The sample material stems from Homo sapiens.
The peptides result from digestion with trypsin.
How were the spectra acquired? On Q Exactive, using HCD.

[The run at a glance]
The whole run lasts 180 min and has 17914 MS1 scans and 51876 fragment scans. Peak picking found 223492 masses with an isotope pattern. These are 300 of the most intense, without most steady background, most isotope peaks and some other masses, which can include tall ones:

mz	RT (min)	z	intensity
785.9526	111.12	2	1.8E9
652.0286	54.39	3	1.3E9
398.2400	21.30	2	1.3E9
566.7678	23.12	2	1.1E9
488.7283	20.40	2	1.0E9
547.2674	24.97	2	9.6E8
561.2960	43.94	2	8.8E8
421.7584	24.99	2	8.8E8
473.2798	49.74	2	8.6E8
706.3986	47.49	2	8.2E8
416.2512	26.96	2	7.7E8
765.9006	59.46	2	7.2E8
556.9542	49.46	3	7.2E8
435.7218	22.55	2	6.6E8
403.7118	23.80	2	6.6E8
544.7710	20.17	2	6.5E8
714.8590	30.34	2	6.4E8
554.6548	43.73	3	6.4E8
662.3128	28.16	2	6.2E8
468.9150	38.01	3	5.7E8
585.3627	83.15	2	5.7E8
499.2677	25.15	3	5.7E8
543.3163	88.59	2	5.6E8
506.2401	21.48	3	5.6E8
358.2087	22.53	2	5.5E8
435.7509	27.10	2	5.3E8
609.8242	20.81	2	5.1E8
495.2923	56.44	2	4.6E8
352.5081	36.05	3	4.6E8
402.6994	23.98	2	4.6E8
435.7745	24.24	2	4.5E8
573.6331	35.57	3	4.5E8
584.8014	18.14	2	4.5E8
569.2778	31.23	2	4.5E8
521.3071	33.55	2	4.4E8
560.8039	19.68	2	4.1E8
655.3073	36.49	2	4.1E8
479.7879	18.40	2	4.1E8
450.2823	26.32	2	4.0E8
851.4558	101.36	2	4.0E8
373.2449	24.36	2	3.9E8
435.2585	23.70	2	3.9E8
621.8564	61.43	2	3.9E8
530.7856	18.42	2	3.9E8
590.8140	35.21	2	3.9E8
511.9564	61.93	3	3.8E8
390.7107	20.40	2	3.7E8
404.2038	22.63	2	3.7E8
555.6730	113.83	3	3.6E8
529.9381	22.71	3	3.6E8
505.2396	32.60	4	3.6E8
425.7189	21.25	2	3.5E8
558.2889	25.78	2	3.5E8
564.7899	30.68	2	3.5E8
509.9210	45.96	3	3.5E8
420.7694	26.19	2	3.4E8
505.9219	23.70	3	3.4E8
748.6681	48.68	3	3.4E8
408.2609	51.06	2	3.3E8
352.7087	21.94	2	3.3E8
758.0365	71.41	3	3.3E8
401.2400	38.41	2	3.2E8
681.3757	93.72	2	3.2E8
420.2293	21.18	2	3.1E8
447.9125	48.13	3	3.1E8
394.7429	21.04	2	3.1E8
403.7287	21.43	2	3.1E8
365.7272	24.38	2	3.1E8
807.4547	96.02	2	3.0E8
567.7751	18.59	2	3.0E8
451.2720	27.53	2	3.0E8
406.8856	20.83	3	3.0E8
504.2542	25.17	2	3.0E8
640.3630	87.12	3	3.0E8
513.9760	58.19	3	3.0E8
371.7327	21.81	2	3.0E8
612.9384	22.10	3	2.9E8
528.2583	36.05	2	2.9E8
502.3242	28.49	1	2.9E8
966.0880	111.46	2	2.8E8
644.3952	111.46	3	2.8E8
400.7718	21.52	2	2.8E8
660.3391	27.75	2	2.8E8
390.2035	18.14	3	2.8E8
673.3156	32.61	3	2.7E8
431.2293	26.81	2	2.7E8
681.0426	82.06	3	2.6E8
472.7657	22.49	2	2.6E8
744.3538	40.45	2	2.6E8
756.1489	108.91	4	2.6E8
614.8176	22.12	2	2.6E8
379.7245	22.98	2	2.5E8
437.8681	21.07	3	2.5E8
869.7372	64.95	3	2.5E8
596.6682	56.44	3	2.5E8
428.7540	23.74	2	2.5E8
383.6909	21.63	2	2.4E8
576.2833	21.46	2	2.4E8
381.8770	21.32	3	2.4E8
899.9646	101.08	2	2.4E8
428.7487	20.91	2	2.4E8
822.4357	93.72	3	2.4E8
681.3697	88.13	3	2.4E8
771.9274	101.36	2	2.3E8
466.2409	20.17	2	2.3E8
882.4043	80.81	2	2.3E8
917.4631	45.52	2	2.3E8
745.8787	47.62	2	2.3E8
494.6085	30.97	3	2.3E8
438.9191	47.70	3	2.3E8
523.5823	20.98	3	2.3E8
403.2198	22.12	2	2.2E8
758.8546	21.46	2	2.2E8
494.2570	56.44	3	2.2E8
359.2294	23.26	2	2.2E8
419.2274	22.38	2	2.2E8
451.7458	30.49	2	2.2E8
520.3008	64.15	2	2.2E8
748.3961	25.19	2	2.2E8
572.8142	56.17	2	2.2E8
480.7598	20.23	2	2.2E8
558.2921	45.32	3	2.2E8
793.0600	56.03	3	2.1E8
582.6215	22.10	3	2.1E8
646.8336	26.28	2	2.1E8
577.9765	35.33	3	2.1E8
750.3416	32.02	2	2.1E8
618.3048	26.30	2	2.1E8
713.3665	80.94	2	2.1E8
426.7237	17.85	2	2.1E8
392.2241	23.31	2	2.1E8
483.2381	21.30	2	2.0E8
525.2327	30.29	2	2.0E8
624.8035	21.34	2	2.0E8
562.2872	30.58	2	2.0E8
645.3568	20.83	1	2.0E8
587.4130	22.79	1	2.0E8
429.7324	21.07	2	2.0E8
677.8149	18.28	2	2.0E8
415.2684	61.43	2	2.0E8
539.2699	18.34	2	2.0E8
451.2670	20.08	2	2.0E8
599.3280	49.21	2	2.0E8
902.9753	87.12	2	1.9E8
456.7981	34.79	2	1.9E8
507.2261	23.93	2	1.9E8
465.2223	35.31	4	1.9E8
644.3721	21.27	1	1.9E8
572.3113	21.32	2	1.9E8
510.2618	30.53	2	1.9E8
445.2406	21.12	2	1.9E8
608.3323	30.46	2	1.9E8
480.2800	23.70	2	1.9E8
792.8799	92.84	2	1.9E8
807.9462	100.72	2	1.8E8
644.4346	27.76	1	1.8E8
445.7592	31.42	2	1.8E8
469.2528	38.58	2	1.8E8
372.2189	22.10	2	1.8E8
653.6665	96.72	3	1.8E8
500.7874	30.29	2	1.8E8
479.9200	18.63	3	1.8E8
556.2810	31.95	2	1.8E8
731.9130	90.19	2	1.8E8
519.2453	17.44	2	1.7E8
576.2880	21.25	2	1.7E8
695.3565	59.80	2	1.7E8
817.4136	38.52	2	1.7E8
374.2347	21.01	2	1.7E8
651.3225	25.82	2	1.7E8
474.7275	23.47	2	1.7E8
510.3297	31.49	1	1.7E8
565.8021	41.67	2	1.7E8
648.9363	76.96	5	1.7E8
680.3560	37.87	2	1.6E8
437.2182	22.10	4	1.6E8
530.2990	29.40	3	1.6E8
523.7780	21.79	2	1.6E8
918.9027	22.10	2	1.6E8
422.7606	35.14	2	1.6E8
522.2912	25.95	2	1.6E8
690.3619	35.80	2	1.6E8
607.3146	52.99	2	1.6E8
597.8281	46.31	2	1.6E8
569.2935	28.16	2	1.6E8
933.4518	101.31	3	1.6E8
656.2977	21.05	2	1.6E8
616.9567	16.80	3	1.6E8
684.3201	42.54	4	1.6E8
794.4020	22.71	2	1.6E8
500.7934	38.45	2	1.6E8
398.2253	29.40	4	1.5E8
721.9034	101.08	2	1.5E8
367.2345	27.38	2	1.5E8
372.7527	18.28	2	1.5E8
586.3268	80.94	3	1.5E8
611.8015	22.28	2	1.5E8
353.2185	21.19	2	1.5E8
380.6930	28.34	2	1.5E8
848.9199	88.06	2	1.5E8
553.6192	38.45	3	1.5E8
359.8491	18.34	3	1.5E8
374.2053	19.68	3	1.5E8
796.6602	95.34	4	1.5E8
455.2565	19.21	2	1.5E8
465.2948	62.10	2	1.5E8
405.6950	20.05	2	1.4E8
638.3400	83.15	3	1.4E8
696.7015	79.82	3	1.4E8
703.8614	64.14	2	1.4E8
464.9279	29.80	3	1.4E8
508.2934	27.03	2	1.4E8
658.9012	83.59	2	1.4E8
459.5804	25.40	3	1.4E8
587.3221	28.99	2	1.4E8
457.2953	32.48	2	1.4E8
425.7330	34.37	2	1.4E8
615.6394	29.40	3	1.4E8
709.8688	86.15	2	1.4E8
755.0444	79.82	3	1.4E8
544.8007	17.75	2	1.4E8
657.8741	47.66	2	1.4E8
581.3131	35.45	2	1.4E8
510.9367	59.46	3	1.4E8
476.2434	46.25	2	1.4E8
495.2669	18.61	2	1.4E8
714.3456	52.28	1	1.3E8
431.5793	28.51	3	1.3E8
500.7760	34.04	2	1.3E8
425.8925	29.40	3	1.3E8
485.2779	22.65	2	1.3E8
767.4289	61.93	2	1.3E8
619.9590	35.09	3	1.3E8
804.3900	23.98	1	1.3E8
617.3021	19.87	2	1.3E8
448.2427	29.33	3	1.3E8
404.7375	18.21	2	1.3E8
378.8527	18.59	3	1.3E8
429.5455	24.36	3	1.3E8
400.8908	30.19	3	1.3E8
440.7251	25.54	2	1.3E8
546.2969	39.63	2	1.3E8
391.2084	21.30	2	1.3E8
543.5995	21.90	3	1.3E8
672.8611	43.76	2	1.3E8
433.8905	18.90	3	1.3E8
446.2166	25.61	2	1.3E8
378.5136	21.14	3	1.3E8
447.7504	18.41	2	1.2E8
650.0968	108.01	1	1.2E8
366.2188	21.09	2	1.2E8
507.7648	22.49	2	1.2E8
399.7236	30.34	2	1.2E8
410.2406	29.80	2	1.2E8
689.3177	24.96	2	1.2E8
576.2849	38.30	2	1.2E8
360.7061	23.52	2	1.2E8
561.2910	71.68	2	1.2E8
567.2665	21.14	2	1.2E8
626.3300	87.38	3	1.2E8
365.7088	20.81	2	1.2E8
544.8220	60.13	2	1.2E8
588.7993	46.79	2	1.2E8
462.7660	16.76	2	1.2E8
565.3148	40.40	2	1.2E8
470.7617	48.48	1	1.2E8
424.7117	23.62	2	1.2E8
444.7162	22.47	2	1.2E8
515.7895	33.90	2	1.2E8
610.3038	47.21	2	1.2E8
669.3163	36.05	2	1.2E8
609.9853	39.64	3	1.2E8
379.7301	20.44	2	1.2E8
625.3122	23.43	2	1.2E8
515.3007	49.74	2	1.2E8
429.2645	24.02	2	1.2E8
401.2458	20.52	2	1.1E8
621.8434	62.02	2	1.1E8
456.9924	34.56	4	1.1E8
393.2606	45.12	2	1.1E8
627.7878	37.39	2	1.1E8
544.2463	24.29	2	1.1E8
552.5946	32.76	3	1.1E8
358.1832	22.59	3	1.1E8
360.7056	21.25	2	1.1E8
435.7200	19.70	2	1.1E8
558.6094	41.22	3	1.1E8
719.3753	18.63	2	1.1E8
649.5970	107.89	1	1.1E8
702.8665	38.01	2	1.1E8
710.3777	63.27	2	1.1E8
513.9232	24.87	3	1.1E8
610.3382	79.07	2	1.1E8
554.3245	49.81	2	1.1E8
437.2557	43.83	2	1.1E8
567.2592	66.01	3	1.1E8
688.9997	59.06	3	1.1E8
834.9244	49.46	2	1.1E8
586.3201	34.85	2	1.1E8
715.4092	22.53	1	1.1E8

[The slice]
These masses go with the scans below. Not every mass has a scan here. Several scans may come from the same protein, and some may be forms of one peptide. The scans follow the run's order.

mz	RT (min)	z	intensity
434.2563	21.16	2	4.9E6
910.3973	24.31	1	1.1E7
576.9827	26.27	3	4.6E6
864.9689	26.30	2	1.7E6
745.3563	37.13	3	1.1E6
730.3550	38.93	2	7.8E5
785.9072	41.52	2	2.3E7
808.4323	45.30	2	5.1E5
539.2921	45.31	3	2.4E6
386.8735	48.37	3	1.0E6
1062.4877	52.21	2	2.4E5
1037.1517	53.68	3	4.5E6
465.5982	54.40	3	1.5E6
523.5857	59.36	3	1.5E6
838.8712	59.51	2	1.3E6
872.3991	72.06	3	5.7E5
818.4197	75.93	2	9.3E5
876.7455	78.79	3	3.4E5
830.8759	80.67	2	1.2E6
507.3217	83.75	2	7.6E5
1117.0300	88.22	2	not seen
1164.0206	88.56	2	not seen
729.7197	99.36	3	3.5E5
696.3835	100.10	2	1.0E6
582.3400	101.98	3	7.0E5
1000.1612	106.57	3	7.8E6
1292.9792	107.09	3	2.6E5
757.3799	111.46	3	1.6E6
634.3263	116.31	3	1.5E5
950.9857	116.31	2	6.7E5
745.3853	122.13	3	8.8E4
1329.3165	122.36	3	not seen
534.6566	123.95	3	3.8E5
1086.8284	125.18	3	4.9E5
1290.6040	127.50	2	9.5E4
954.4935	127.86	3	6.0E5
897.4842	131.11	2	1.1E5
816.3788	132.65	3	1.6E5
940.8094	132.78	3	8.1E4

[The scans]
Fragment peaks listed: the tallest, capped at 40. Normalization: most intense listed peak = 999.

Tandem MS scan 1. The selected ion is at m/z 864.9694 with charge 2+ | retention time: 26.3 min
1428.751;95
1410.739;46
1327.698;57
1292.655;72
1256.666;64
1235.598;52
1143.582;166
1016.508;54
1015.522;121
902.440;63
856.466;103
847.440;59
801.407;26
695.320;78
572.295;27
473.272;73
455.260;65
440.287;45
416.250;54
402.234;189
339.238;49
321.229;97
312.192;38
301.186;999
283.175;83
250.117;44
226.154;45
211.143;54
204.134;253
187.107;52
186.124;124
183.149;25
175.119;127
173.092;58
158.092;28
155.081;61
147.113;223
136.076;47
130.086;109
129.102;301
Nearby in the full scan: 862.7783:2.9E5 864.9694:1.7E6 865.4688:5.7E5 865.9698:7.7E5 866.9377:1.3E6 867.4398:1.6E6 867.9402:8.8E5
Fragment annotation: 147.11 [y1 +K], 204.13 [y2 +G], 301.19 [y3 +P], 402.23 [y4 +T], 473.27 [y5 +A], 226.15 [b2 +KP], 339.24 [b3 +L], 440.29 [b4 +T], 902.44 [b8], 1015.52 [b9 +I], 1143.58 [b10 +Q], 572.30 [b10++], 1256.67 [b11 +I], 1327.70 [b12 +A], 1428.75 [b13 +T], 129.10 [y1-H2O], 130.09 [y1-NH3], 186.12 [y2-H2O], 187.11 [y2-NH3], 283.18 [y3-H2O], 455.26 [y5-H2O], 321.23 [b3-H2O], 1410.74 [b13-H2O], 155.08 [internal PG], 173.09 [internal AT], 183.15 [internal PL-CO], 211.14 [internal PL], 312.19 [internal PLT]
Peptide: KPLTSNC[Carbamidomethyl]TIQIATPGK
Estimated confidence: secure
Other possibilities: none

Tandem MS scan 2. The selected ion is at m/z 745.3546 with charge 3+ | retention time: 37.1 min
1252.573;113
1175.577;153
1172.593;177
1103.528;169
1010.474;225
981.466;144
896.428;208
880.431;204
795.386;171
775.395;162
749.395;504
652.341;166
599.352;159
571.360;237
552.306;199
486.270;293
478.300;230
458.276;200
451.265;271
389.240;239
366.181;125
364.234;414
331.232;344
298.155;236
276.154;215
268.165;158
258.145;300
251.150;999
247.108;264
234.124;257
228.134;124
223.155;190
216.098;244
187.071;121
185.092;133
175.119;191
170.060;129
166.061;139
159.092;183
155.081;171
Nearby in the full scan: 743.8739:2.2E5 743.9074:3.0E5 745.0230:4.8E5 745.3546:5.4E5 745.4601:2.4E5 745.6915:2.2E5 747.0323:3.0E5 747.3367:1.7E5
Fragment annotation: 276.15 [y2 +EK], 389.24 [y3 +L], 552.31 [y4 +Y], 795.39 [y6 +NE], 896.43 [y7 +T], 1010.47 [y8 +N], 1252.57 [y10 +NQ], 251.15 [b2 +LH], 364.23 [b3 +I], 451.27 [b4 +S], 749.40 [b7 +PSN], 880.43 [b8 +M], 981.47 [b9 +T], 258.15 [y2-H2O], 223.16 [a2], 185.09 [internal SP], 216.10 [internal TN]
Peptide: LHISPSNMTNQNTNEYLEK as its M+1 isotope
Estimated confidence: probable
Other possibilities: none

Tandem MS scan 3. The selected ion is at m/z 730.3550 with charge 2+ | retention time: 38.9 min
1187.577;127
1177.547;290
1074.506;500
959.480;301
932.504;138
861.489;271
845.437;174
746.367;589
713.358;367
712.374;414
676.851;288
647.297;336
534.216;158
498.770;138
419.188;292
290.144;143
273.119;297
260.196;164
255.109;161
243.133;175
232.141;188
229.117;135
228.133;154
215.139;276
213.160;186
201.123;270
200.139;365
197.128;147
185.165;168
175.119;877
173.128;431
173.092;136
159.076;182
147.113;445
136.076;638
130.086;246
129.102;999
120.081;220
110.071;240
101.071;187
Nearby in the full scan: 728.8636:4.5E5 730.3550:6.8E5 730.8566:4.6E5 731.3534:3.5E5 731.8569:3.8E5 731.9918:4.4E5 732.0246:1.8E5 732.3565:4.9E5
Fragment annotation: 175.12 [y1 +R], 290.14 [y2 +D], 419.19 [y3 +E], 534.22 [y4 +D], 647.30 [y5 +L], 746.37 [y6 +V], 845.44 [y7 +V], 959.48 [y8 +N], 1074.51 [y9 +D], 1187.58 [y10 +I], 159.08 [b2 +AS], 273.12 [b3 +N], 255.11 [b3-H2O]
Peptide: ASNIDNVVLDEDR
Estimated confidence: secure
Other possibilities: none

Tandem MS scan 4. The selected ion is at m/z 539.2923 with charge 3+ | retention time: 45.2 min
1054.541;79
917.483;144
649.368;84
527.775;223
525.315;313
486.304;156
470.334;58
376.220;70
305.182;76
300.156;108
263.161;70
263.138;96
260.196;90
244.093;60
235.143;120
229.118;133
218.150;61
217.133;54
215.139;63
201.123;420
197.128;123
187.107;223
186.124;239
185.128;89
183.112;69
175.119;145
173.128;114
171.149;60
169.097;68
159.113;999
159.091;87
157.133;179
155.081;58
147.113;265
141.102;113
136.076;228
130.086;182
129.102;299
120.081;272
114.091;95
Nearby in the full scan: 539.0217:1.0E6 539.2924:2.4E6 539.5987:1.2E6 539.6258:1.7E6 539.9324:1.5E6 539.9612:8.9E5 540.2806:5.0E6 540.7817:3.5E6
Fragment annotation: 147.11 [y1 +K], 218.15 [y2 +A], 305.18 [y3 +S], 376.22 [y4 +A], 917.48 [y10], 1054.54 [y11 +H], 527.78 [y11++], 187.11 [b2 +SV], 129.10 [y1-H2O], 130.09 [y1-NH3], 201.12 [y2-NH3], 169.10 [b2-H2O], 159.11 [a2], 157.13 [internal AL-CO], 185.13 [internal AL], 235.14 [internal VY-CO], 263.14 [internal VY], 136.08 [imm Y], 159.09 [imm W]
Peptide: SVVYIHGGGWALASAK
Estimated confidence: probable
Other possibilities: none

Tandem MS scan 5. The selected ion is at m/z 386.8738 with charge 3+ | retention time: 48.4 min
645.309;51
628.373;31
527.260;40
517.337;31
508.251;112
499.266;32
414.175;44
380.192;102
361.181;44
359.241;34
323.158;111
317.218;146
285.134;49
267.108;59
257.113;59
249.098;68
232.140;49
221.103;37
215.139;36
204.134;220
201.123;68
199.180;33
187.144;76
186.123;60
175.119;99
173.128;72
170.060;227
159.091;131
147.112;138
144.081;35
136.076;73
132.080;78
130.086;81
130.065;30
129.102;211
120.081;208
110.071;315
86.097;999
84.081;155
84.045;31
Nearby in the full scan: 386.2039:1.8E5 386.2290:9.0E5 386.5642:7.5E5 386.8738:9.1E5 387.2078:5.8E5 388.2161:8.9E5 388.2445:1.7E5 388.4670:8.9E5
Fragment annotation: 147.11 [y1 +K], 317.22 [y3 +AV], 129.10 [y1-H2O], 130.09 [y1-NH3], 84.08 [imm K-NH3], 86.10 [imm L/I], 120.08 [imm F], 136.08 [imm Y], 159.09 [imm W]
Peptide: WLTYFMAVK
Estimated confidence: favoured
Other possibilities: none

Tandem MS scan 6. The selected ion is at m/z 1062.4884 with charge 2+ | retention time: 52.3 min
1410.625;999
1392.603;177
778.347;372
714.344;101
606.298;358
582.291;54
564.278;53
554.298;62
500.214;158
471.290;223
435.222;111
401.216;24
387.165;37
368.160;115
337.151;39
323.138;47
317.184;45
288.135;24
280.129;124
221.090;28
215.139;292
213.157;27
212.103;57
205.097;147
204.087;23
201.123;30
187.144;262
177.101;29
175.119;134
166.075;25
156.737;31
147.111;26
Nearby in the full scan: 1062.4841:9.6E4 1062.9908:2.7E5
Fragment annotation: no assignments
Peptide: unassigned

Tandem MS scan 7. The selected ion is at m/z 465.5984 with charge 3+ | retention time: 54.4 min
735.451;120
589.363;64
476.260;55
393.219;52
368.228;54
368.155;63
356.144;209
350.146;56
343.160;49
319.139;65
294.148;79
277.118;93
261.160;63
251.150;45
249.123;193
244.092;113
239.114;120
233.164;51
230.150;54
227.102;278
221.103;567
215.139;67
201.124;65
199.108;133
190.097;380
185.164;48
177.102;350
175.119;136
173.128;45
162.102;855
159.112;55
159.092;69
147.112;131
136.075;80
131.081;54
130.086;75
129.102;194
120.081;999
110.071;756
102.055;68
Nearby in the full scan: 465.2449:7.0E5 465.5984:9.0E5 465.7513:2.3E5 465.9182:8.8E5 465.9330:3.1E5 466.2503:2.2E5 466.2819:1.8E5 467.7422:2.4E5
Fragment annotation: 147.11 [y1 +K], 735.45 [y6], 368.23 [y6++], 319.14 [b3 +GFN], 129.10 [y1-H2O], 130.09 [y1-NH3], 177.10 [a2], 343.16 [internal NEV], 476.26 [internal IPQH], 102.06 [imm E], 110.07 [imm H], 120.08 [imm F]
Peptide: GFNEVIPQHLLK
Estimated confidence: probable
Other possibilities: none

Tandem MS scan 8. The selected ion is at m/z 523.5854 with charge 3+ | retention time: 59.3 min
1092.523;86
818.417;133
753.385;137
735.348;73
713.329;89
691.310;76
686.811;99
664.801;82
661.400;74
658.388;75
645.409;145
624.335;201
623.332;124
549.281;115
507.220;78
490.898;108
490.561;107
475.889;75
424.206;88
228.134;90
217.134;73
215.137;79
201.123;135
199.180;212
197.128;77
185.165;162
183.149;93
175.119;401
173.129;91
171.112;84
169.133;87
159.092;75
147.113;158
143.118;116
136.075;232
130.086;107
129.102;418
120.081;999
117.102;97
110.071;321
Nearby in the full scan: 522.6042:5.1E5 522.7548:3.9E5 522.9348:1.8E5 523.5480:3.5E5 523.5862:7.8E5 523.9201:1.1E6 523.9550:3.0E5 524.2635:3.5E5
Fragment annotation: 147.11 [y1 +K], 1092.52 [y11], 691.31 [b8], 424.21 [b9++ +R], 129.10 [y1-H2O], 130.09 [y1-NH3]
Peptide: M[Oxidation]AVSAGSARTSPSSDK as its M+1 isotope
Estimated confidence: favoured
Other possibilities: none

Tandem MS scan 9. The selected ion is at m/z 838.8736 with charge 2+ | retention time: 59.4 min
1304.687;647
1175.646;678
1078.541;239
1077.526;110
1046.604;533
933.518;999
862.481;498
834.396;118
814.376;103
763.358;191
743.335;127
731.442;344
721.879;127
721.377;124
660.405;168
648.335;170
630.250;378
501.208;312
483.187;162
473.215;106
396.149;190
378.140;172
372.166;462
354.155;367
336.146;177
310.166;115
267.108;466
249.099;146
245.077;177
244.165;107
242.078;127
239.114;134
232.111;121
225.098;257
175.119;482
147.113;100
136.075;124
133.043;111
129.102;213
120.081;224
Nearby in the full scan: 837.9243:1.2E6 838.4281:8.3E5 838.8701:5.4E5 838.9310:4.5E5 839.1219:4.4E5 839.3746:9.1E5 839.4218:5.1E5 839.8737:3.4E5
Fragment annotation: 175.12 [y1 +R], 120.08 [imm F], 133.04 [imm C(cam)], 136.08 [imm Y]
Peptide: AVQGM[Oxidation]LDFDYVC[Carbamidomethyl]SR
Estimated confidence: uncertain
Other possibilities: none

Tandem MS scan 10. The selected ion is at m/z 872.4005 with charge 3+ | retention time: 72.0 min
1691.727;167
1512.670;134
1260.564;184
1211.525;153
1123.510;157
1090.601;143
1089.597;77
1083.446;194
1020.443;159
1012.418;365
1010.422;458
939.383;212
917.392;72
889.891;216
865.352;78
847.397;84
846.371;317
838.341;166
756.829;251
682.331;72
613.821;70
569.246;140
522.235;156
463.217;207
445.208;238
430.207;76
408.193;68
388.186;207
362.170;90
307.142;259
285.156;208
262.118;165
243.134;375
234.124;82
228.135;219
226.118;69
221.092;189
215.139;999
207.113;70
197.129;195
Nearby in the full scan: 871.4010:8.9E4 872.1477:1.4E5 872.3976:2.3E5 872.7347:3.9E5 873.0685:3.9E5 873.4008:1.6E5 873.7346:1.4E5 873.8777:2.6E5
Fragment annotation: 307.14 [y2 +C[Carbamidomethyl]K], 408.19 [y3 +T], 522.24 [y4 +N], 838.34 [y8], 939.38 [y9 +T], 1010.42 [y10 +A], 1123.51 [y11 +I], 1260.56 [y12 +H], 1691.73 [y16], 846.37 [y16++], 889.89 [y17++ +S], 1020.44 [y19++ +NF], 243.13 [b2 +EI], 463.22 [b4 +YG], 388.19 [b3-H2O], 445.21 [b4-H2O], 215.14 [a2], 221.09 [internal YG], 228.14 [internal IN], 234.12 [internal NF-CO], 262.12 [internal NF], 285.16 [internal GIN], 569.25 [internal PNGYH], 682.33 [internal PNGYHI]
Peptide: EIYGINFSPNGYHIATGSGDNTC[Carbamidomethyl]K
Estimated confidence: secure
Other possibilities: none

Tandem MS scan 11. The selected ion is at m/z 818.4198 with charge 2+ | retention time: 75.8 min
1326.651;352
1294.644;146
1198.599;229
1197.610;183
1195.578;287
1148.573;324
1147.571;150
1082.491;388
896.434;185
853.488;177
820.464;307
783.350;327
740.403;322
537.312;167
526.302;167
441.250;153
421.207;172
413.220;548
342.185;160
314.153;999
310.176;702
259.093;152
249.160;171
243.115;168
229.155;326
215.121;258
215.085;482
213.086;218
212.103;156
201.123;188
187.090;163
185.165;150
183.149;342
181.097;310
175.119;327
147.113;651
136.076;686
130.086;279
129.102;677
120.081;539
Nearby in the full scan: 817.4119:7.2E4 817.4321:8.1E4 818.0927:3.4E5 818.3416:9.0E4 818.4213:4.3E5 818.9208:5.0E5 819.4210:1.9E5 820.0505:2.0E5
Fragment annotation: no assignments
Peptide: none found

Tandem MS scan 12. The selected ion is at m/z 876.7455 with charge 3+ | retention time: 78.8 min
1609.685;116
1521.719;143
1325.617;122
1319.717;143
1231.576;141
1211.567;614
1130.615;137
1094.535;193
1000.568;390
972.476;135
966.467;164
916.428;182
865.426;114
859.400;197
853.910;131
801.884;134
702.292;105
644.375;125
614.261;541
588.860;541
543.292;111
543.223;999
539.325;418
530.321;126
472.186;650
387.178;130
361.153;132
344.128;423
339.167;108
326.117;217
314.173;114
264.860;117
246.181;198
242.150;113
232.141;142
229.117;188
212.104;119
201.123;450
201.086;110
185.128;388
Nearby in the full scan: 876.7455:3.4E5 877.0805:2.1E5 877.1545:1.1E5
Fragment annotation: 246.18 [y2 +VK], 865.43 [y8], 966.47 [y9 +T], 1094.54 [y10 +Q], 1231.58 [y11 +H], 801.88 [y15++], 972.48 [y18++ +ILD], 344.13 [b3 +C[Pyro-carbamidomethyl]SL], 472.19 [b4 +Q], 543.22 [b5 +A], 614.26 [b6 +A], 1211.57 [b12], 326.12 [b3-H2O], 185.13 [internal AI], 201.12 [internal SL], 229.12 [internal LD], 242.15 [internal LQ]
Peptide: C[Pyro-carbamidomethyl]SLQAAAILDANDAHQTETSSSQVK
Estimated confidence: favoured
Other possibilities: none

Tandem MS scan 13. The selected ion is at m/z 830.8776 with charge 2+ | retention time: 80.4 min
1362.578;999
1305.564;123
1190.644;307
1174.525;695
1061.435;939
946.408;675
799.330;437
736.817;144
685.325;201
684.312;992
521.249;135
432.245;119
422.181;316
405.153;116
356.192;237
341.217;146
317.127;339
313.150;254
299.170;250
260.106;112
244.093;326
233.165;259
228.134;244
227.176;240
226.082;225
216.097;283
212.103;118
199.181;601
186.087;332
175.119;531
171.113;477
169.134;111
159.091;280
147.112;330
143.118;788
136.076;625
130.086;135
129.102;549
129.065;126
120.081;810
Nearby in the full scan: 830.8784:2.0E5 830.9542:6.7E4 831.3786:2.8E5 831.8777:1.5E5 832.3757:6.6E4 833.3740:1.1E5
Fragment annotation: 175.12 [y1 +R], 422.18 [y3 +C[Carbamidomethyl]S], 521.25 [y4 +V], 684.31 [y5 +Y], 946.41 [y7 +FD], 1061.44 [y8 +D], 1174.53 [y9 +L], 1305.56 [y10 +M], 1362.58 [y11 +G], 171.11 [b2 +AV], 299.17 [b3 +Q], 356.19 [b4 +G], 405.15 [y3-NH3], 736.82 [y12-H2O++], 143.12 [a2], 186.09 [internal QG], 228.13 [internal VQ], 260.11 [internal VC[Carbamidomethyl]], 317.13 [internal QGM], 120.08 [imm F], 136.08 [imm Y]
Peptide: AVQGMLDFDYVC[Carbamidomethyl]SR
Estimated confidence: secure
Other possibilities: none

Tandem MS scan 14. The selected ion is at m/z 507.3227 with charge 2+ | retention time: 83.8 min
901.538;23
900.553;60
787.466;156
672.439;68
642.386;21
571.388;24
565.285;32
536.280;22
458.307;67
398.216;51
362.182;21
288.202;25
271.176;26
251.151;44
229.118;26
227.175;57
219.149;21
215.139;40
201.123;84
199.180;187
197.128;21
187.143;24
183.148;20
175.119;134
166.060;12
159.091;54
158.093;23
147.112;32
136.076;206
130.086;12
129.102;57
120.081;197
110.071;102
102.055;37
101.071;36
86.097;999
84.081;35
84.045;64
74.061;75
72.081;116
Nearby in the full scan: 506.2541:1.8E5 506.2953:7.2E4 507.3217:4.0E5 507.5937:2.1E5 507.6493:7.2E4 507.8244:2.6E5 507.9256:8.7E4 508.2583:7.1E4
Fragment annotation: 175.12 [y1 +R], 288.20 [y2 +L], 458.31 [y4 +GL], 571.39 [y5 +L], 672.44 [y6 +T], 787.47 [y7 +D], 900.55 [y8 +L], 227.18 [b2 +IL], 158.09 [y1-NH3], 271.18 [y2-NH3], 199.18 [a2], 187.14 [internal TL-CO], 197.13 [internal TL-H2O], 201.12 [internal LD-CO], 215.14 [internal TL], 229.12 [internal LD], 74.06 [imm T], 86.10 [imm L/I]
Peptide: ILDTLGLLR
Estimated confidence: secure
Other possibilities: none

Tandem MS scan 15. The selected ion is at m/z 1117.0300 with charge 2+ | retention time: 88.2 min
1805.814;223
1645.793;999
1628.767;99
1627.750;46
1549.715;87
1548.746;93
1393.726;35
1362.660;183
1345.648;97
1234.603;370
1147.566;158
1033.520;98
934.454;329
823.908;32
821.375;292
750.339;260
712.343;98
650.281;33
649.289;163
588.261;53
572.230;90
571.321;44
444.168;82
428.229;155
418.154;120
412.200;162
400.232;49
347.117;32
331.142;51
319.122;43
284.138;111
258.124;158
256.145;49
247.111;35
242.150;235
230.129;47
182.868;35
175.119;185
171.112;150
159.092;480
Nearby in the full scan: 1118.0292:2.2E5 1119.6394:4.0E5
Fragment annotation: 175.12 [y1 +R], 649.29 [y7], 750.34 [y8 +T], 821.38 [y9 +A], 934.45 [y10 +L], 1033.52 [y11 +V], 1147.57 [y12 +N], 1234.60 [y13 +S], 1362.66 [y14 +Q], 1548.75 [y15 +W], 1645.79 [y16 +P], 1805.81 [y17 +C[Carbamidomethyl]], 171.11 [b2 +AV], 242.15 [b3 +A], 428.23 [b4 +W], 588.26 [b5 +C[Carbamidomethyl]], 1628.77 [y16-NH3], 400.23 [a4], 230.13 [internal AW-CO], 256.15 [internal PW-CO], 258.12 [internal AW], 284.14 [internal PW], 319.12 [internal WC[Carbamidomethyl]-CO], 347.12 [internal WC[Carbamidomethyl]], 412.20 [internal PWQ], 418.15 [internal AWC[Carbamidomethyl]], 444.17 [internal WC[Carbamidomethyl]P], 572.23 [internal C[Carbamidomethyl]PWQ], 712.34 [internal PWQSNV], 159.09 [imm W]
Peptide: AVAWC[Carbamidomethyl]PWQSNVLATGGGTSDR
Estimated confidence: secure
Other possibilities: none

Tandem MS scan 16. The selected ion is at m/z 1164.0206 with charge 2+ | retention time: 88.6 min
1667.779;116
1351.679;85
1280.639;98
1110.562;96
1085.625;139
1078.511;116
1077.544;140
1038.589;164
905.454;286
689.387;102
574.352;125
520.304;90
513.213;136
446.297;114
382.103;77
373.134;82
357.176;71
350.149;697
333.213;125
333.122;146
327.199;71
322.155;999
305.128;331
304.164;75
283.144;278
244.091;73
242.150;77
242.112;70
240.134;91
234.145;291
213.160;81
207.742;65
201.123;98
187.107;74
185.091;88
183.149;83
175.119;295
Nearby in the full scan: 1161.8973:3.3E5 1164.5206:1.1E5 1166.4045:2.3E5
Fragment annotation: 234.15 [y2 +SK], 333.21 [y3 +V], 446.30 [y4 +I], 574.35 [y5 +Q], 689.39 [y6 +D], 905.45 [y8 +SE], 1077.54 [y10 +TA], 1667.78 [y16], 350.15 [b2 +WY], 513.21 [b3 +Y], 322.16 [a2], 187.11 [internal SV], 213.16 [internal IV], 242.15 [internal QI], 244.09 [internal DQ], 357.18 [internal DQI], 373.13 [internal EDQ]
Peptide: WYYFDDSSVSTASEDQIVSK
Estimated confidence: secure
Other possibilities: none

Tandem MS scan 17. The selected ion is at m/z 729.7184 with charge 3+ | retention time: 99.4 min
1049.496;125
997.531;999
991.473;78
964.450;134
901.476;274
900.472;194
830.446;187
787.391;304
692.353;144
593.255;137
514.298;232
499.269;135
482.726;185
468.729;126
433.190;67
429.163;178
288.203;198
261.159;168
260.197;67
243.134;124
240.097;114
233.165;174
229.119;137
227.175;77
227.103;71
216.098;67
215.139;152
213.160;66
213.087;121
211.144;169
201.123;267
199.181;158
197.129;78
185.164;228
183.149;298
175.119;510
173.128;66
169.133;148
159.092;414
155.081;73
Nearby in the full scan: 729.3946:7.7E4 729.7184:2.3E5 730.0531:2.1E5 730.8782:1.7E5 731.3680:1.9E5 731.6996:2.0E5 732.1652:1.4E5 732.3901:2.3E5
Fragment annotation: 175.12 [y1 +R], 288.20 [y2 +L], 514.30 [y4 +PE], 787.39 [y7 +GSE], 900.47 [y8 +L], 997.53 [y9 +P], 499.27 [y9++], 433.19 [b7++], 964.45 [b8 +V], 482.73 [b8++], 183.15 [internal LP-CO], 185.16 [internal VL-CO], 199.18 [internal LL-CO], 201.12 [internal EV-CO], 211.14 [internal LP], 213.16 [internal VL], 215.14 [internal IE-CO], 227.10 [internal EP], 227.18 [internal LL], 229.12 [internal EV], 243.13 [internal IE]
Peptide: M[Oxidation]KD[Dehydrated]SYIEVLLPLGSEPELR
Estimated confidence: outside chance
Other possibilities: M[Oxidation]KDSYIE[Dehydrated]VLLPLGSEPELR - outside chance; M[Oxidation]KDS[Dehydrated]YIEVLLPLGSEPELR - outside chance
Positional isomers that this scan does not fully resolve.

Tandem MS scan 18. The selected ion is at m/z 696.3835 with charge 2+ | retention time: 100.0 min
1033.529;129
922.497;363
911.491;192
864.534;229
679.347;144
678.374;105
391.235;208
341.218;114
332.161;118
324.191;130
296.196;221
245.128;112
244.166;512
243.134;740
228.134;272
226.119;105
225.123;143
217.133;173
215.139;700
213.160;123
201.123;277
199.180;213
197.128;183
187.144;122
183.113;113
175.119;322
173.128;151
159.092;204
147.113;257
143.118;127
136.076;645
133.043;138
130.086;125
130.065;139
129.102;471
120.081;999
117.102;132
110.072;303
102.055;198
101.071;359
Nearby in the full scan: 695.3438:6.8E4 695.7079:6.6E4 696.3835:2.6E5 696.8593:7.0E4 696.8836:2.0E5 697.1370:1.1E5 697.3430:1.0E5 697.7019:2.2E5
Fragment annotation: 147.11 [y1 +K], 244.17 [y2 +P], 391.24 [y3 +F], 678.37 [y6 +SSL], 922.50 [y8 +PF], 243.13 [b2 +EL], 129.10 [y1-H2O], 130.09 [y1-NH3], 1033.53 [y9-NH3], 225.12 [b2-H2O], 324.19 [b3-H2O], 102.06 [a1], 215.14 [a2], 173.13 [internal SL-CO], 183.11 [internal SL-H2O], 201.12 [internal SL], 213.16 [internal LV], 217.13 [internal PF-CO], 226.12 [internal QP], 228.13 [internal VQ], 245.13 [internal PF], 332.16 [internal PFS], 341.22 [internal LVQ], 679.35 [internal PFSSLF], 101.07 [imm Q], 120.08 [imm F]
Peptide: ELVQPFSSLFPK
Estimated confidence: secure
Other possibilities: none

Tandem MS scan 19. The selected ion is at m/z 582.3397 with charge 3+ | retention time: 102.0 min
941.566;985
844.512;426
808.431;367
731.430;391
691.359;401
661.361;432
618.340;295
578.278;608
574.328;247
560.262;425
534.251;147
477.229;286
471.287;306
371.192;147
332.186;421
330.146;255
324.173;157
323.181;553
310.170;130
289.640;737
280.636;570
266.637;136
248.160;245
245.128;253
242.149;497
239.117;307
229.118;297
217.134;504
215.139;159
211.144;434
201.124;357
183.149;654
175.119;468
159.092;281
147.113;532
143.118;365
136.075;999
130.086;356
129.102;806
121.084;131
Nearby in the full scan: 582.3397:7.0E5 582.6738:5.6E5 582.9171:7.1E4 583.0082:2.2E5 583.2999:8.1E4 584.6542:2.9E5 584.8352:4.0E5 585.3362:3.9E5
Fragment annotation: 147.11 [y1 +K], 248.16 [y2 +T], 618.34 [y5 +QEL], 731.43 [y6 +L], 844.51 [y7 +L], 941.57 [y8 +P], 471.29 [y8++], 578.28 [b5], 289.64 [b5++], 691.36 [b6 +I], 129.10 [y1-H2O], 130.09 [y1-NH3], 477.23 [b4-H2O], 239.12 [b4-H2O++], 560.26 [b5-H2O], 280.64 [b5-H2O++], 183.15 [internal PL-CO], 211.14 [internal PL], 215.14 [internal LT], 242.15 [internal LQ], 371.19 [internal LQE]
Peptide: M[Oxidation]PLHT[Dehydrated]IIPLLQELTK
Estimated confidence: uncertain
Other possibilities: none

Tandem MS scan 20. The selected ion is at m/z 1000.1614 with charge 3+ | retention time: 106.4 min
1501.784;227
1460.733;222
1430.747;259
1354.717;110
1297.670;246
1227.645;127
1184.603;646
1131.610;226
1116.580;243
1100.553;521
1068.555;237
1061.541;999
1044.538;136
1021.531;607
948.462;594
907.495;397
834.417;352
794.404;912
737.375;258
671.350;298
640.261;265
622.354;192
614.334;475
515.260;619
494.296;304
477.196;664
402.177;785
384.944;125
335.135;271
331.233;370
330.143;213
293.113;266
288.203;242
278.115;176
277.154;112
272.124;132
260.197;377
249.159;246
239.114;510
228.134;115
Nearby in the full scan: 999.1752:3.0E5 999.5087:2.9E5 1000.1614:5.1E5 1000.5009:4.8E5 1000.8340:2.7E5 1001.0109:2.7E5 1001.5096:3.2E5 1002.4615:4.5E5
Fragment annotation: no assignments
Peptide: not identified
Part of the spectrum fits: THYIVGYNLPSYEYLYNLGDQYALK (3+, m/z 999.83): 239.11 [b2], 260.20 [y2], 331.23 [y3], 402.18 [b3], 494.30 [y4], 515.26 [b4], 614.33 [b5], 622.35 [y5], 671.35 [b6], 794.40 [y7], 834.42 [b7], 907.50 [y8], 948.46 [b8], 1021.53 [y9], 1061.54 [b9], 1297.67 [y11], 1460.73 [y12]

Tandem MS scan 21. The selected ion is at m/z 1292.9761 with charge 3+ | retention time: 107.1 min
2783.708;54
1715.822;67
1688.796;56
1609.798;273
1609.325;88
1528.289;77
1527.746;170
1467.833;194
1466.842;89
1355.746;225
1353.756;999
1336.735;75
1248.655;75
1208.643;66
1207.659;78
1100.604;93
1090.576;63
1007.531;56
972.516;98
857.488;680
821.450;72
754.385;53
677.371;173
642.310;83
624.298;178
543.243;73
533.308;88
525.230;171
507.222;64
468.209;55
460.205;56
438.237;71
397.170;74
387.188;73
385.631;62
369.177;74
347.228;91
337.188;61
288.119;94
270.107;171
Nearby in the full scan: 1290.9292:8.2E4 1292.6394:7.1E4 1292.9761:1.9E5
Fragment annotation: 347.23 [y3 +TVK], 533.31 [y4 +W], 857.49 [y7 +PNL], 972.52 [y8 +D], 1100.60 [y9 +K], 1353.76 [y12 +PGV], 677.37 [y12++], 1466.84 [y13 +L], 1248.66 [y22++], 1527.75 [y28++], 460.21 [b5], 1336.74 [y12-NH3], 543.24 [b6-H2O], 642.31 [b7-H2O], 270.11 [internal GET-H2O], 288.12 [internal GET], 387.19 [internal VGET]
Peptide: SSVGETVYGGSDELSDDITQQQ[Deamidated]LLPGVKDPNLWTVK
Estimated confidence: outside chance
Other possibilities: SSVGETVYGGSDELSDDITQQ[Deamidated]QLLPGVKDPNLWTVK - outside chance; SSVGETVYGGSDELSDDITQ[Deamidated]QQLLPGVKDPNLWTVK - outside chance
Positional isomers that this scan does not fully resolve.

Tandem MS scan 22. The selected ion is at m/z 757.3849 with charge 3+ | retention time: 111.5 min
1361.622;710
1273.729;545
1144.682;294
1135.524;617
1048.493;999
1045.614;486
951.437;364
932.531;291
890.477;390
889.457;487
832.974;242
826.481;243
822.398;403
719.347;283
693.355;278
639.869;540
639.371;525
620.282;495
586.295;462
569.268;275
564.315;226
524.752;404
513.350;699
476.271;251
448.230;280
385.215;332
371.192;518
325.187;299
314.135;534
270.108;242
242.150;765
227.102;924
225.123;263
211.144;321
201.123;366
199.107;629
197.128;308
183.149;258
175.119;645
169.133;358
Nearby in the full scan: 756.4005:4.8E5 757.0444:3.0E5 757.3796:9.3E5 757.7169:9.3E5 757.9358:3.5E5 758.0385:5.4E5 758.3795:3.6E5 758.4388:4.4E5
Fragment annotation: 175.12 [y1 +R], 564.32 [y4 +ELF], 693.36 [y5 +E], 822.40 [y6 +E], 951.44 [y7 +E], 1048.49 [y8 +P], 524.75 [y8++], 1135.52 [y9 +S], 1361.62 [y11 +PE], 586.30 [b6], 569.27 [b6-NH3], 314.14 [internal PES], 325.19 [internal NPL]
Peptide: GPAFVNPLIPESPEEEELFR
Estimated confidence: probable
Other possibilities: none

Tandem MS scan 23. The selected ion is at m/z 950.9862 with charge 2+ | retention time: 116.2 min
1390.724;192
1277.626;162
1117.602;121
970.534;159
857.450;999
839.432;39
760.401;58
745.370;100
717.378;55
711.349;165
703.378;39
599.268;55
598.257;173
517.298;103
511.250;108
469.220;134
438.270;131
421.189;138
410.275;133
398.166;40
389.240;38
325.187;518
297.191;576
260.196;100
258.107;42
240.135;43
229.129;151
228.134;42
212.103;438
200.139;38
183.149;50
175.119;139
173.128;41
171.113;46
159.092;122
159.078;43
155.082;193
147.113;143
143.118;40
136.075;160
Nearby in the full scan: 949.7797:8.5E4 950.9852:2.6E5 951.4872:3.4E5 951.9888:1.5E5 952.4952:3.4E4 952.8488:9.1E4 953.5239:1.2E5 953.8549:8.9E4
Fragment annotation: 147.11 [y1 +K], 260.20 [y2 +I], 389.24 [y3 +E], 517.30 [y4 +Q], 703.38 [y5 +W], 760.40 [y6 +G], 857.45 [y7 +P], 970.53 [y8 +L], 1117.60 [y9 +F], 1277.63 [y10 +C[Carbamidomethyl]], 1390.72 [y11 +L], 398.17 [b5], 511.25 [b6 +I], 839.43 [y7-H2O], 159.08 [a2], 143.12 [internal GI-CO], 155.08 [internal PG], 171.11 [internal GI], 212.10 [internal PGG], 228.13 [internal GGI], 258.11 [internal QE], 325.19 [internal PGGI], 421.19 [internal LC[Carbamidomethyl]F], 438.27 [internal PGGIL], 469.22 [internal PGWQ], 598.26 [internal PGWQE], 711.35 [internal PGWQEI], 159.09 [imm W]
Peptide: GEPGGILC[Carbamidomethyl]FLPGWQEIK
Estimated confidence: secure
Other possibilities: none

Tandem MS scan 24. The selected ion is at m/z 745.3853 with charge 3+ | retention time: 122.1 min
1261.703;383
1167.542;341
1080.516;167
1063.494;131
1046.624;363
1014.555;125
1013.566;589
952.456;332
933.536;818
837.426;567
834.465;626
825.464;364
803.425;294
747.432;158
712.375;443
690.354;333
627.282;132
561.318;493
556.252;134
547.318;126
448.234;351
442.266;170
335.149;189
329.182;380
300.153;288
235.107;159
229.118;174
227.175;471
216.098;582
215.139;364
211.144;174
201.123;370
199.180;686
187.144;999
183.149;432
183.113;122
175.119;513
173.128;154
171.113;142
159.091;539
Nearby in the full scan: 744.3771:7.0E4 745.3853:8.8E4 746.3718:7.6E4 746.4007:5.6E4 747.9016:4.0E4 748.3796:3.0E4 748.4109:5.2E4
Fragment annotation: 175.12 [y1 +R], 335.15 [y2 +C[Carbamidomethyl]], 448.23 [y3 +L], 561.32 [y4 +L], 690.35 [y5 +E], 837.43 [y6 +F], 952.46 [y7 +D], 1080.52 [y8 +Q], 1167.54 [y9 +S], 215.14 [b2 +TL], 1063.49 [y8-NH3], 187.14 [a2], 329.18 [internal LSQ], 442.27 [internal LLSQ], 556.25 [internal PSWGQ], 159.09 [imm W]
Peptide: TLPSWGQALLSQDFELLC[Carbamidomethyl]R
Estimated confidence: probable
Other possibilities: none

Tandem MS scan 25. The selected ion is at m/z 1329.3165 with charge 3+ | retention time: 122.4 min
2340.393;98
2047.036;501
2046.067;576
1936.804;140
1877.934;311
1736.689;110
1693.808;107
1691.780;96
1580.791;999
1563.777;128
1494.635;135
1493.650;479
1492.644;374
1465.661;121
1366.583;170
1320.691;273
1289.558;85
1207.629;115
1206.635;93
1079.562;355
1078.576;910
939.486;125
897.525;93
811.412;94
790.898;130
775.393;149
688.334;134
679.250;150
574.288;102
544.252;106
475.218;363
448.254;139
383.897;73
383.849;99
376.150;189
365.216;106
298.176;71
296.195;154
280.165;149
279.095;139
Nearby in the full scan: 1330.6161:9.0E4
Fragment annotation: 811.41 [y6], 1078.58 [y9 +PGI], 1206.64 [y10 +Q], 1320.69 [y11 +N], 1580.79 [y13 +PY], 790.90 [y13++], 1877.93 [y16 +PSL], 939.49 [y16++], 2046.07 [y18 +PA], 688.33 [b6], 1366.58 [b12], 1465.66 [b13 +V], 1563.78 [y13-NH3], 280.17 [internal PSL-H2O], 298.18 [internal PSL], 1207.63 [y10 isotope]
Peptide: VTVQMEPSDSYEVLSC[Carbamidomethyl]IPAPSLPYNQPGIC[Carbamidomethyl]YTLVR as its M+2 isotope
Estimated confidence: probable
Other possibilities: none

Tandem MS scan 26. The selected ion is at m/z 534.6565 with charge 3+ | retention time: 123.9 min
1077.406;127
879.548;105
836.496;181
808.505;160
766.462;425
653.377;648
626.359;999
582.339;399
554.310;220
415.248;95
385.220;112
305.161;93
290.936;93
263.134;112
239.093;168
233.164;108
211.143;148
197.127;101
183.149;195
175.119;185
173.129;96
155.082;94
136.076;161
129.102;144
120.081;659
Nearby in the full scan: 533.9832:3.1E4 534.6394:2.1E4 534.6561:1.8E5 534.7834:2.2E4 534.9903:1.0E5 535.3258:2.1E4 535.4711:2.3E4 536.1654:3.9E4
Fragment annotation: 175.12 [y1 +R], 582.34 [y4 +FLF], 653.38 [y5 +A], 766.46 [y6 +L], 879.55 [y7 +L], 385.22 [b3 +RLD], 626.36 [b6 +LAG], 836.50 [b8 +PL], 305.16 [y2-NH3], 808.51 [a8], 155.08 [internal GP], 183.15 [internal PL-CO], 211.14 [internal PL], 120.08 [imm F]
Peptide: RLDLAGPLLAFLFR
Estimated confidence: secure
Other possibilities: none

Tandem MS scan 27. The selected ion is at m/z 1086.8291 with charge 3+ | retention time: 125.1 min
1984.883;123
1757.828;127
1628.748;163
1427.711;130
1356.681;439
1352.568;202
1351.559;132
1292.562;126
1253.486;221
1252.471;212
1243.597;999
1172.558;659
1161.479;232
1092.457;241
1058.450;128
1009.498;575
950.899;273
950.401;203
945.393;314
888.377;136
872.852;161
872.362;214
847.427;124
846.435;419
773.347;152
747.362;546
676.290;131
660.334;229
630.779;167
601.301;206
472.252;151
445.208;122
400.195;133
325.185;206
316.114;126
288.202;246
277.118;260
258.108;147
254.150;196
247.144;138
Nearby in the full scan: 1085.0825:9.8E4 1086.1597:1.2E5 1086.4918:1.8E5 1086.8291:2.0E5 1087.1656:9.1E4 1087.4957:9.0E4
Fragment annotation: 872.36 [y7], 1058.45 [y8 +W], 1292.56 [y10 +SF], 1984.88 [y16], 258.11 [b3 +AAD], 1356.68 [b13-H2O]
Peptide: AADEAAVNWVFVTDTLN[Deamidated]FSFWSEQDEHK as its M+1 isotope
Estimated confidence: outside chance
Other possibilities: AADEAAVN[Deamidated]WVFVTDTLNFSFWSEQDEHK as its M+1 isotope - outside chance

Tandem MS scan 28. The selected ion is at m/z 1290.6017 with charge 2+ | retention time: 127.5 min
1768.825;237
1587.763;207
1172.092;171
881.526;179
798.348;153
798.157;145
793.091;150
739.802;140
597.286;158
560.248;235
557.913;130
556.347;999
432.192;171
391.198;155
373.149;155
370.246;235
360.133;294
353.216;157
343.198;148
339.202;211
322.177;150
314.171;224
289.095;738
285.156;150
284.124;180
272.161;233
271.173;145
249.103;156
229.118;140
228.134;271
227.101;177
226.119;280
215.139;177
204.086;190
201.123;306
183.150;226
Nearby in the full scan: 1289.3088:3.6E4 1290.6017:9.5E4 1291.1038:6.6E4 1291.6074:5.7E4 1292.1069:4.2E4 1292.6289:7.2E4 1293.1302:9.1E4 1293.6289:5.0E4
Fragment annotation: 343.20 [y4], 201.12 [b2 +SL], 272.16 [b3 +A], 432.19 [b4 +C[Carbamidomethyl]], 560.25 [b5 +Q]
Peptide: SLAC[Carbamidomethyl]QPISFSGFGAEDDDLGGLGLGP
Estimated confidence: uncertain
Other possibilities: none

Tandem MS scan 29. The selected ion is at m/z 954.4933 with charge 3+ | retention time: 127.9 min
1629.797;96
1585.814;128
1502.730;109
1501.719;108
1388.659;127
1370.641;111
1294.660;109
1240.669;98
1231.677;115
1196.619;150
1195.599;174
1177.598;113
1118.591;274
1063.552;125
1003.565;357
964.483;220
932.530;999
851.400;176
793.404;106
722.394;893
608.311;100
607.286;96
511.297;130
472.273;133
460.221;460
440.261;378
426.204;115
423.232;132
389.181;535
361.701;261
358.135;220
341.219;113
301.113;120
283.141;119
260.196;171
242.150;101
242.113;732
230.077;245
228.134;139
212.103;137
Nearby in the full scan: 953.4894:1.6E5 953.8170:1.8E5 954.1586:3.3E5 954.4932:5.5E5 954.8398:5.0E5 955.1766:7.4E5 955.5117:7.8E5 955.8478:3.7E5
Fragment annotation: 440.26 [y4], 511.30 [y5 +A], 722.39 [y7 +PN], 361.70 [y7++], 932.53 [y9 +PI], 1003.57 [y10 +A], 1118.59 [y11 +D], 1231.68 [y12 +L], 1502.73 [b13], 423.23 [y4-NH3], 608.31 [y6-NH3], 212.10 [internal PN], 242.15 [internal LQ], 283.14 [internal PNA]
Peptide: [Carbamyl]-AQFAFESDLHSLLQLDAPIPNAPPAR
Estimated confidence: outside chance
Other possibilities: none

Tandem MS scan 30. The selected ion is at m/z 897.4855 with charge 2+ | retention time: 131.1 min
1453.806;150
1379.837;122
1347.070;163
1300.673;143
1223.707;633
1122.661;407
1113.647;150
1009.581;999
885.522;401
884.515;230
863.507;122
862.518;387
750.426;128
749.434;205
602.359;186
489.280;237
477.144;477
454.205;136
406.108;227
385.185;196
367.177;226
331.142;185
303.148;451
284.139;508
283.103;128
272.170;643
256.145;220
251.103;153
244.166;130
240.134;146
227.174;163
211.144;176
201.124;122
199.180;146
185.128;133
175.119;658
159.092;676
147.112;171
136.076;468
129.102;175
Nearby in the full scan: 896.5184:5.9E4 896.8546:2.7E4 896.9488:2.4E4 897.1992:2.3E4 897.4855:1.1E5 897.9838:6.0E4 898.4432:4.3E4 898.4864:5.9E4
Fragment annotation: 175.12 [y1 +R], 489.28 [y4 +SNL], 602.36 [y5 +L], 749.43 [y6 +F], 862.52 [y7 +L], 1009.58 [y8 +F], 1122.66 [y9 +I], 1223.71 [y10 +T], 367.18 [internal PWT-H2O], 385.19 [internal PWT], 159.09 [imm W]
Peptide: AESPWTIFLFLSNLR
Estimated confidence: secure
Other possibilities: none

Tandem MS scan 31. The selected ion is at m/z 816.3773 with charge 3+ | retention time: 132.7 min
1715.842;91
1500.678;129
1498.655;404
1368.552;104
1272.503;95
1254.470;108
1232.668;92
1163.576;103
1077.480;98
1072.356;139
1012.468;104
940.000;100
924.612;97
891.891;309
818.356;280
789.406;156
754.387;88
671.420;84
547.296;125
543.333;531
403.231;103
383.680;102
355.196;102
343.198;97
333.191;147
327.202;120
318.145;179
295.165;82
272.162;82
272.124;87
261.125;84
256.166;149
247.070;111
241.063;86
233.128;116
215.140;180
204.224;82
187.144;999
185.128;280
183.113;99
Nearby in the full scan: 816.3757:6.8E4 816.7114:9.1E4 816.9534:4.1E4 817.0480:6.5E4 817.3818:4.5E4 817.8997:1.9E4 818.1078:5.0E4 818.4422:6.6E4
Fragment annotation: 295.17 [y2 +YL], 241.06 [b2 +C[Pyro-carbamidomethyl]P], 1072.36 [b9], 1498.66 [b13], 818.36 [b14++ +H], 891.89 [b15++ +F], 1012.47 [b17++ +LQ], 1254.47 [b11-H2O]
Peptide: C[Pyro-carbamidomethyl]PESGEHYEVTLLHFLQEYL
Estimated confidence: uncertain
Other possibilities: none

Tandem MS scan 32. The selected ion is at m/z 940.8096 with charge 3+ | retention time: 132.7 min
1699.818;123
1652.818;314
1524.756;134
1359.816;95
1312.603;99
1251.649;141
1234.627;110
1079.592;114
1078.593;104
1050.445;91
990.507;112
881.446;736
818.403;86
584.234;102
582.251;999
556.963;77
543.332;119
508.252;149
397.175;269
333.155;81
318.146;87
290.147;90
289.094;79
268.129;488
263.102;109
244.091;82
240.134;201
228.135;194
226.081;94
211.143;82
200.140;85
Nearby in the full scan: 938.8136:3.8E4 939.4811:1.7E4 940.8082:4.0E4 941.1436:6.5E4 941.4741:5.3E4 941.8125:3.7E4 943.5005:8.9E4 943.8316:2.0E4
Fragment annotation: 290.15 [y2 +DR], 508.25 [y4 +FA], 881.45 [y7 +PLY], 1251.65 [y10 +QNK], 1524.76 [y12 +C[Carbamidomethyl]I], 1652.82 [y13 +Q], 268.13 [b3 +GD[Dehydrated]L], 397.18 [b4 +E], 582.25 [b6 +NA], 1234.63 [y10-NH3], 818.40 [y13-NH3++], 240.13 [a3], 200.14 [internal LN-CO], 211.14 [internal PL], 226.08 [internal EN-H2O], 228.14 [internal LN], 244.09 [internal EN], 289.09 [internal QC[Carbamidomethyl]], 333.16 [internal NAF]
Peptide: GD[Dehydrated]LENAFLNLVQC[Carbamidomethyl]IQNKPLYFADR
Estimated confidence: outside chance
Other possibilities: none

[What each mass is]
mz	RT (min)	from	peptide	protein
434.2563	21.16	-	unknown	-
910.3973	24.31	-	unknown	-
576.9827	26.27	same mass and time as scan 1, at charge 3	KPLTSNC[Carbamidomethyl]TIQIATPGK	WDR43
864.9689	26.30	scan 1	KPLTSNC[Carbamidomethyl]TIQIATPGK	WDR43
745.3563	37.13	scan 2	LHISPSNMTNQNTNEYLEK as its M+1 isotope	HDAC1
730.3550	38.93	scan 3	ASNIDNVVLDEDR	SUPT5H
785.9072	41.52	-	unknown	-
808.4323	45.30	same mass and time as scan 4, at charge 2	SVVYIHGGGWALASAK	NCEH1
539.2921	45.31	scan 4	SVVYIHGGGWALASAK	NCEH1
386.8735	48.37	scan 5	WLTYFMAVK (uncertain)	DHX30, if the peptide is right
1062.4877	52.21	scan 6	unknown	-
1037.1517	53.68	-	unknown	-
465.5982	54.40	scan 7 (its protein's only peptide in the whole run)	GFNEVIPQHLLK	SMURF2 (rests on one peptide)
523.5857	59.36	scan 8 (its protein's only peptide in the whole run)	M[Oxidation]AVSAGSARTSPSSDK as its M+1 isotope (uncertain)	GGCX, if the peptide is right (rests on one peptide)
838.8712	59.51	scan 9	AVQGM[Oxidation]LDFDYVC[Carbamidomethyl]SR (uncertain)	ACLY, if the peptide is right
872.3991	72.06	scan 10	EIYGINFSPNGYHIATGSGDNTC[Carbamidomethyl]K	PRPF4
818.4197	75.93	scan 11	unknown	-
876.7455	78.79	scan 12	C[Pyro-carbamidomethyl]SLQAAAILDANDAHQTETSSSQVK (uncertain)	SRP68, if the peptide is right
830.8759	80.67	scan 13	AVQGMLDFDYVC[Carbamidomethyl]SR	ACLY
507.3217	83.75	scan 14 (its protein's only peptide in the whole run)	ILDTLGLLR	SLC4A1AP (rests on one peptide)
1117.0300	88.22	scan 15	AVAWC[Carbamidomethyl]PWQSNVLATGGGTSDR	CDC20
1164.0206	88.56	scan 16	WYYFDDSSVSTASEDQIVSK	USP15
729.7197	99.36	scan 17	M[Oxidation]KD[Dehydrated]SYIEVLLPLGSEPELR (only a guess)	ACOT9, if the peptide is right
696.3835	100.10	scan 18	ELVQPFSSLFPK	DPP9
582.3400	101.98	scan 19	M[Oxidation]PLHT[Dehydrated]IIPLLQELTK (only a guess)	WDR43, if the peptide is right
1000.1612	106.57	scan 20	unknown	-
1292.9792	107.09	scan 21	SSVGETVYGGSDELSDDITQQQ[Deamidated]LLPGVKDPNLWTVK (site uncertain)	SUPT5H
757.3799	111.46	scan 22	GPAFVNPLIPESPEEEELFR	ACOT9
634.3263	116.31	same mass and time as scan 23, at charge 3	GEPGGILC[Carbamidomethyl]FLPGWQEIK	DHX30
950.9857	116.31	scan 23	GEPGGILC[Carbamidomethyl]FLPGWQEIK	DHX30
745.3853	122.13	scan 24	TLPSWGQALLSQDFELLC[Carbamidomethyl]R	MELTF
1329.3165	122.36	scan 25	VTVQMEPSDSYEVLSC[Carbamidomethyl]IPAPSLPYNQPGIC[Carbamidomethyl]YTLVR as its M+2 isotope	COPG2
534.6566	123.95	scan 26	RLDLAGPLLAFLFR	POLR2B
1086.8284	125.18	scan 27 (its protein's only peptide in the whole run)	AADEAAVNWVFVTDTLN[Deamidated]FSFWSEQDEHK as its M+1 isotope (only a guess)	QNG1, if the peptide is right (rests on one peptide)
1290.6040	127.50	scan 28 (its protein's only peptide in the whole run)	SLAC[Carbamidomethyl]QPISFSGFGAEDDDLGGLGLGP (uncertain)	POLD2, if the peptide is right (rests on one peptide)
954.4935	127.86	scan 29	[Carbamyl]-AQFAFESDLHSLLQLDAPIPNAPPAR (only a guess)	CDC20, if the peptide is right
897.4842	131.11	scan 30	AESPWTIFLFLSNLR	TOR3A
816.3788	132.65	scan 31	C[Pyro-carbamidomethyl]PESGEHYEVTLLHFLQEYL (only a guess)	DPP9, if the peptide is right
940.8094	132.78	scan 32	GD[Dehydrated]LENAFLNLVQC[Carbamidomethyl]IQNKPLYFADR (only a guess)	ANXA2, if the peptide is right

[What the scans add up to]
- Scans 3 and 21: 2 peptides of Transcription elongation factor SPT5 (SUPT5H, O00267). These scans cover residues 107-119 and 148-183 of its 1087 residues.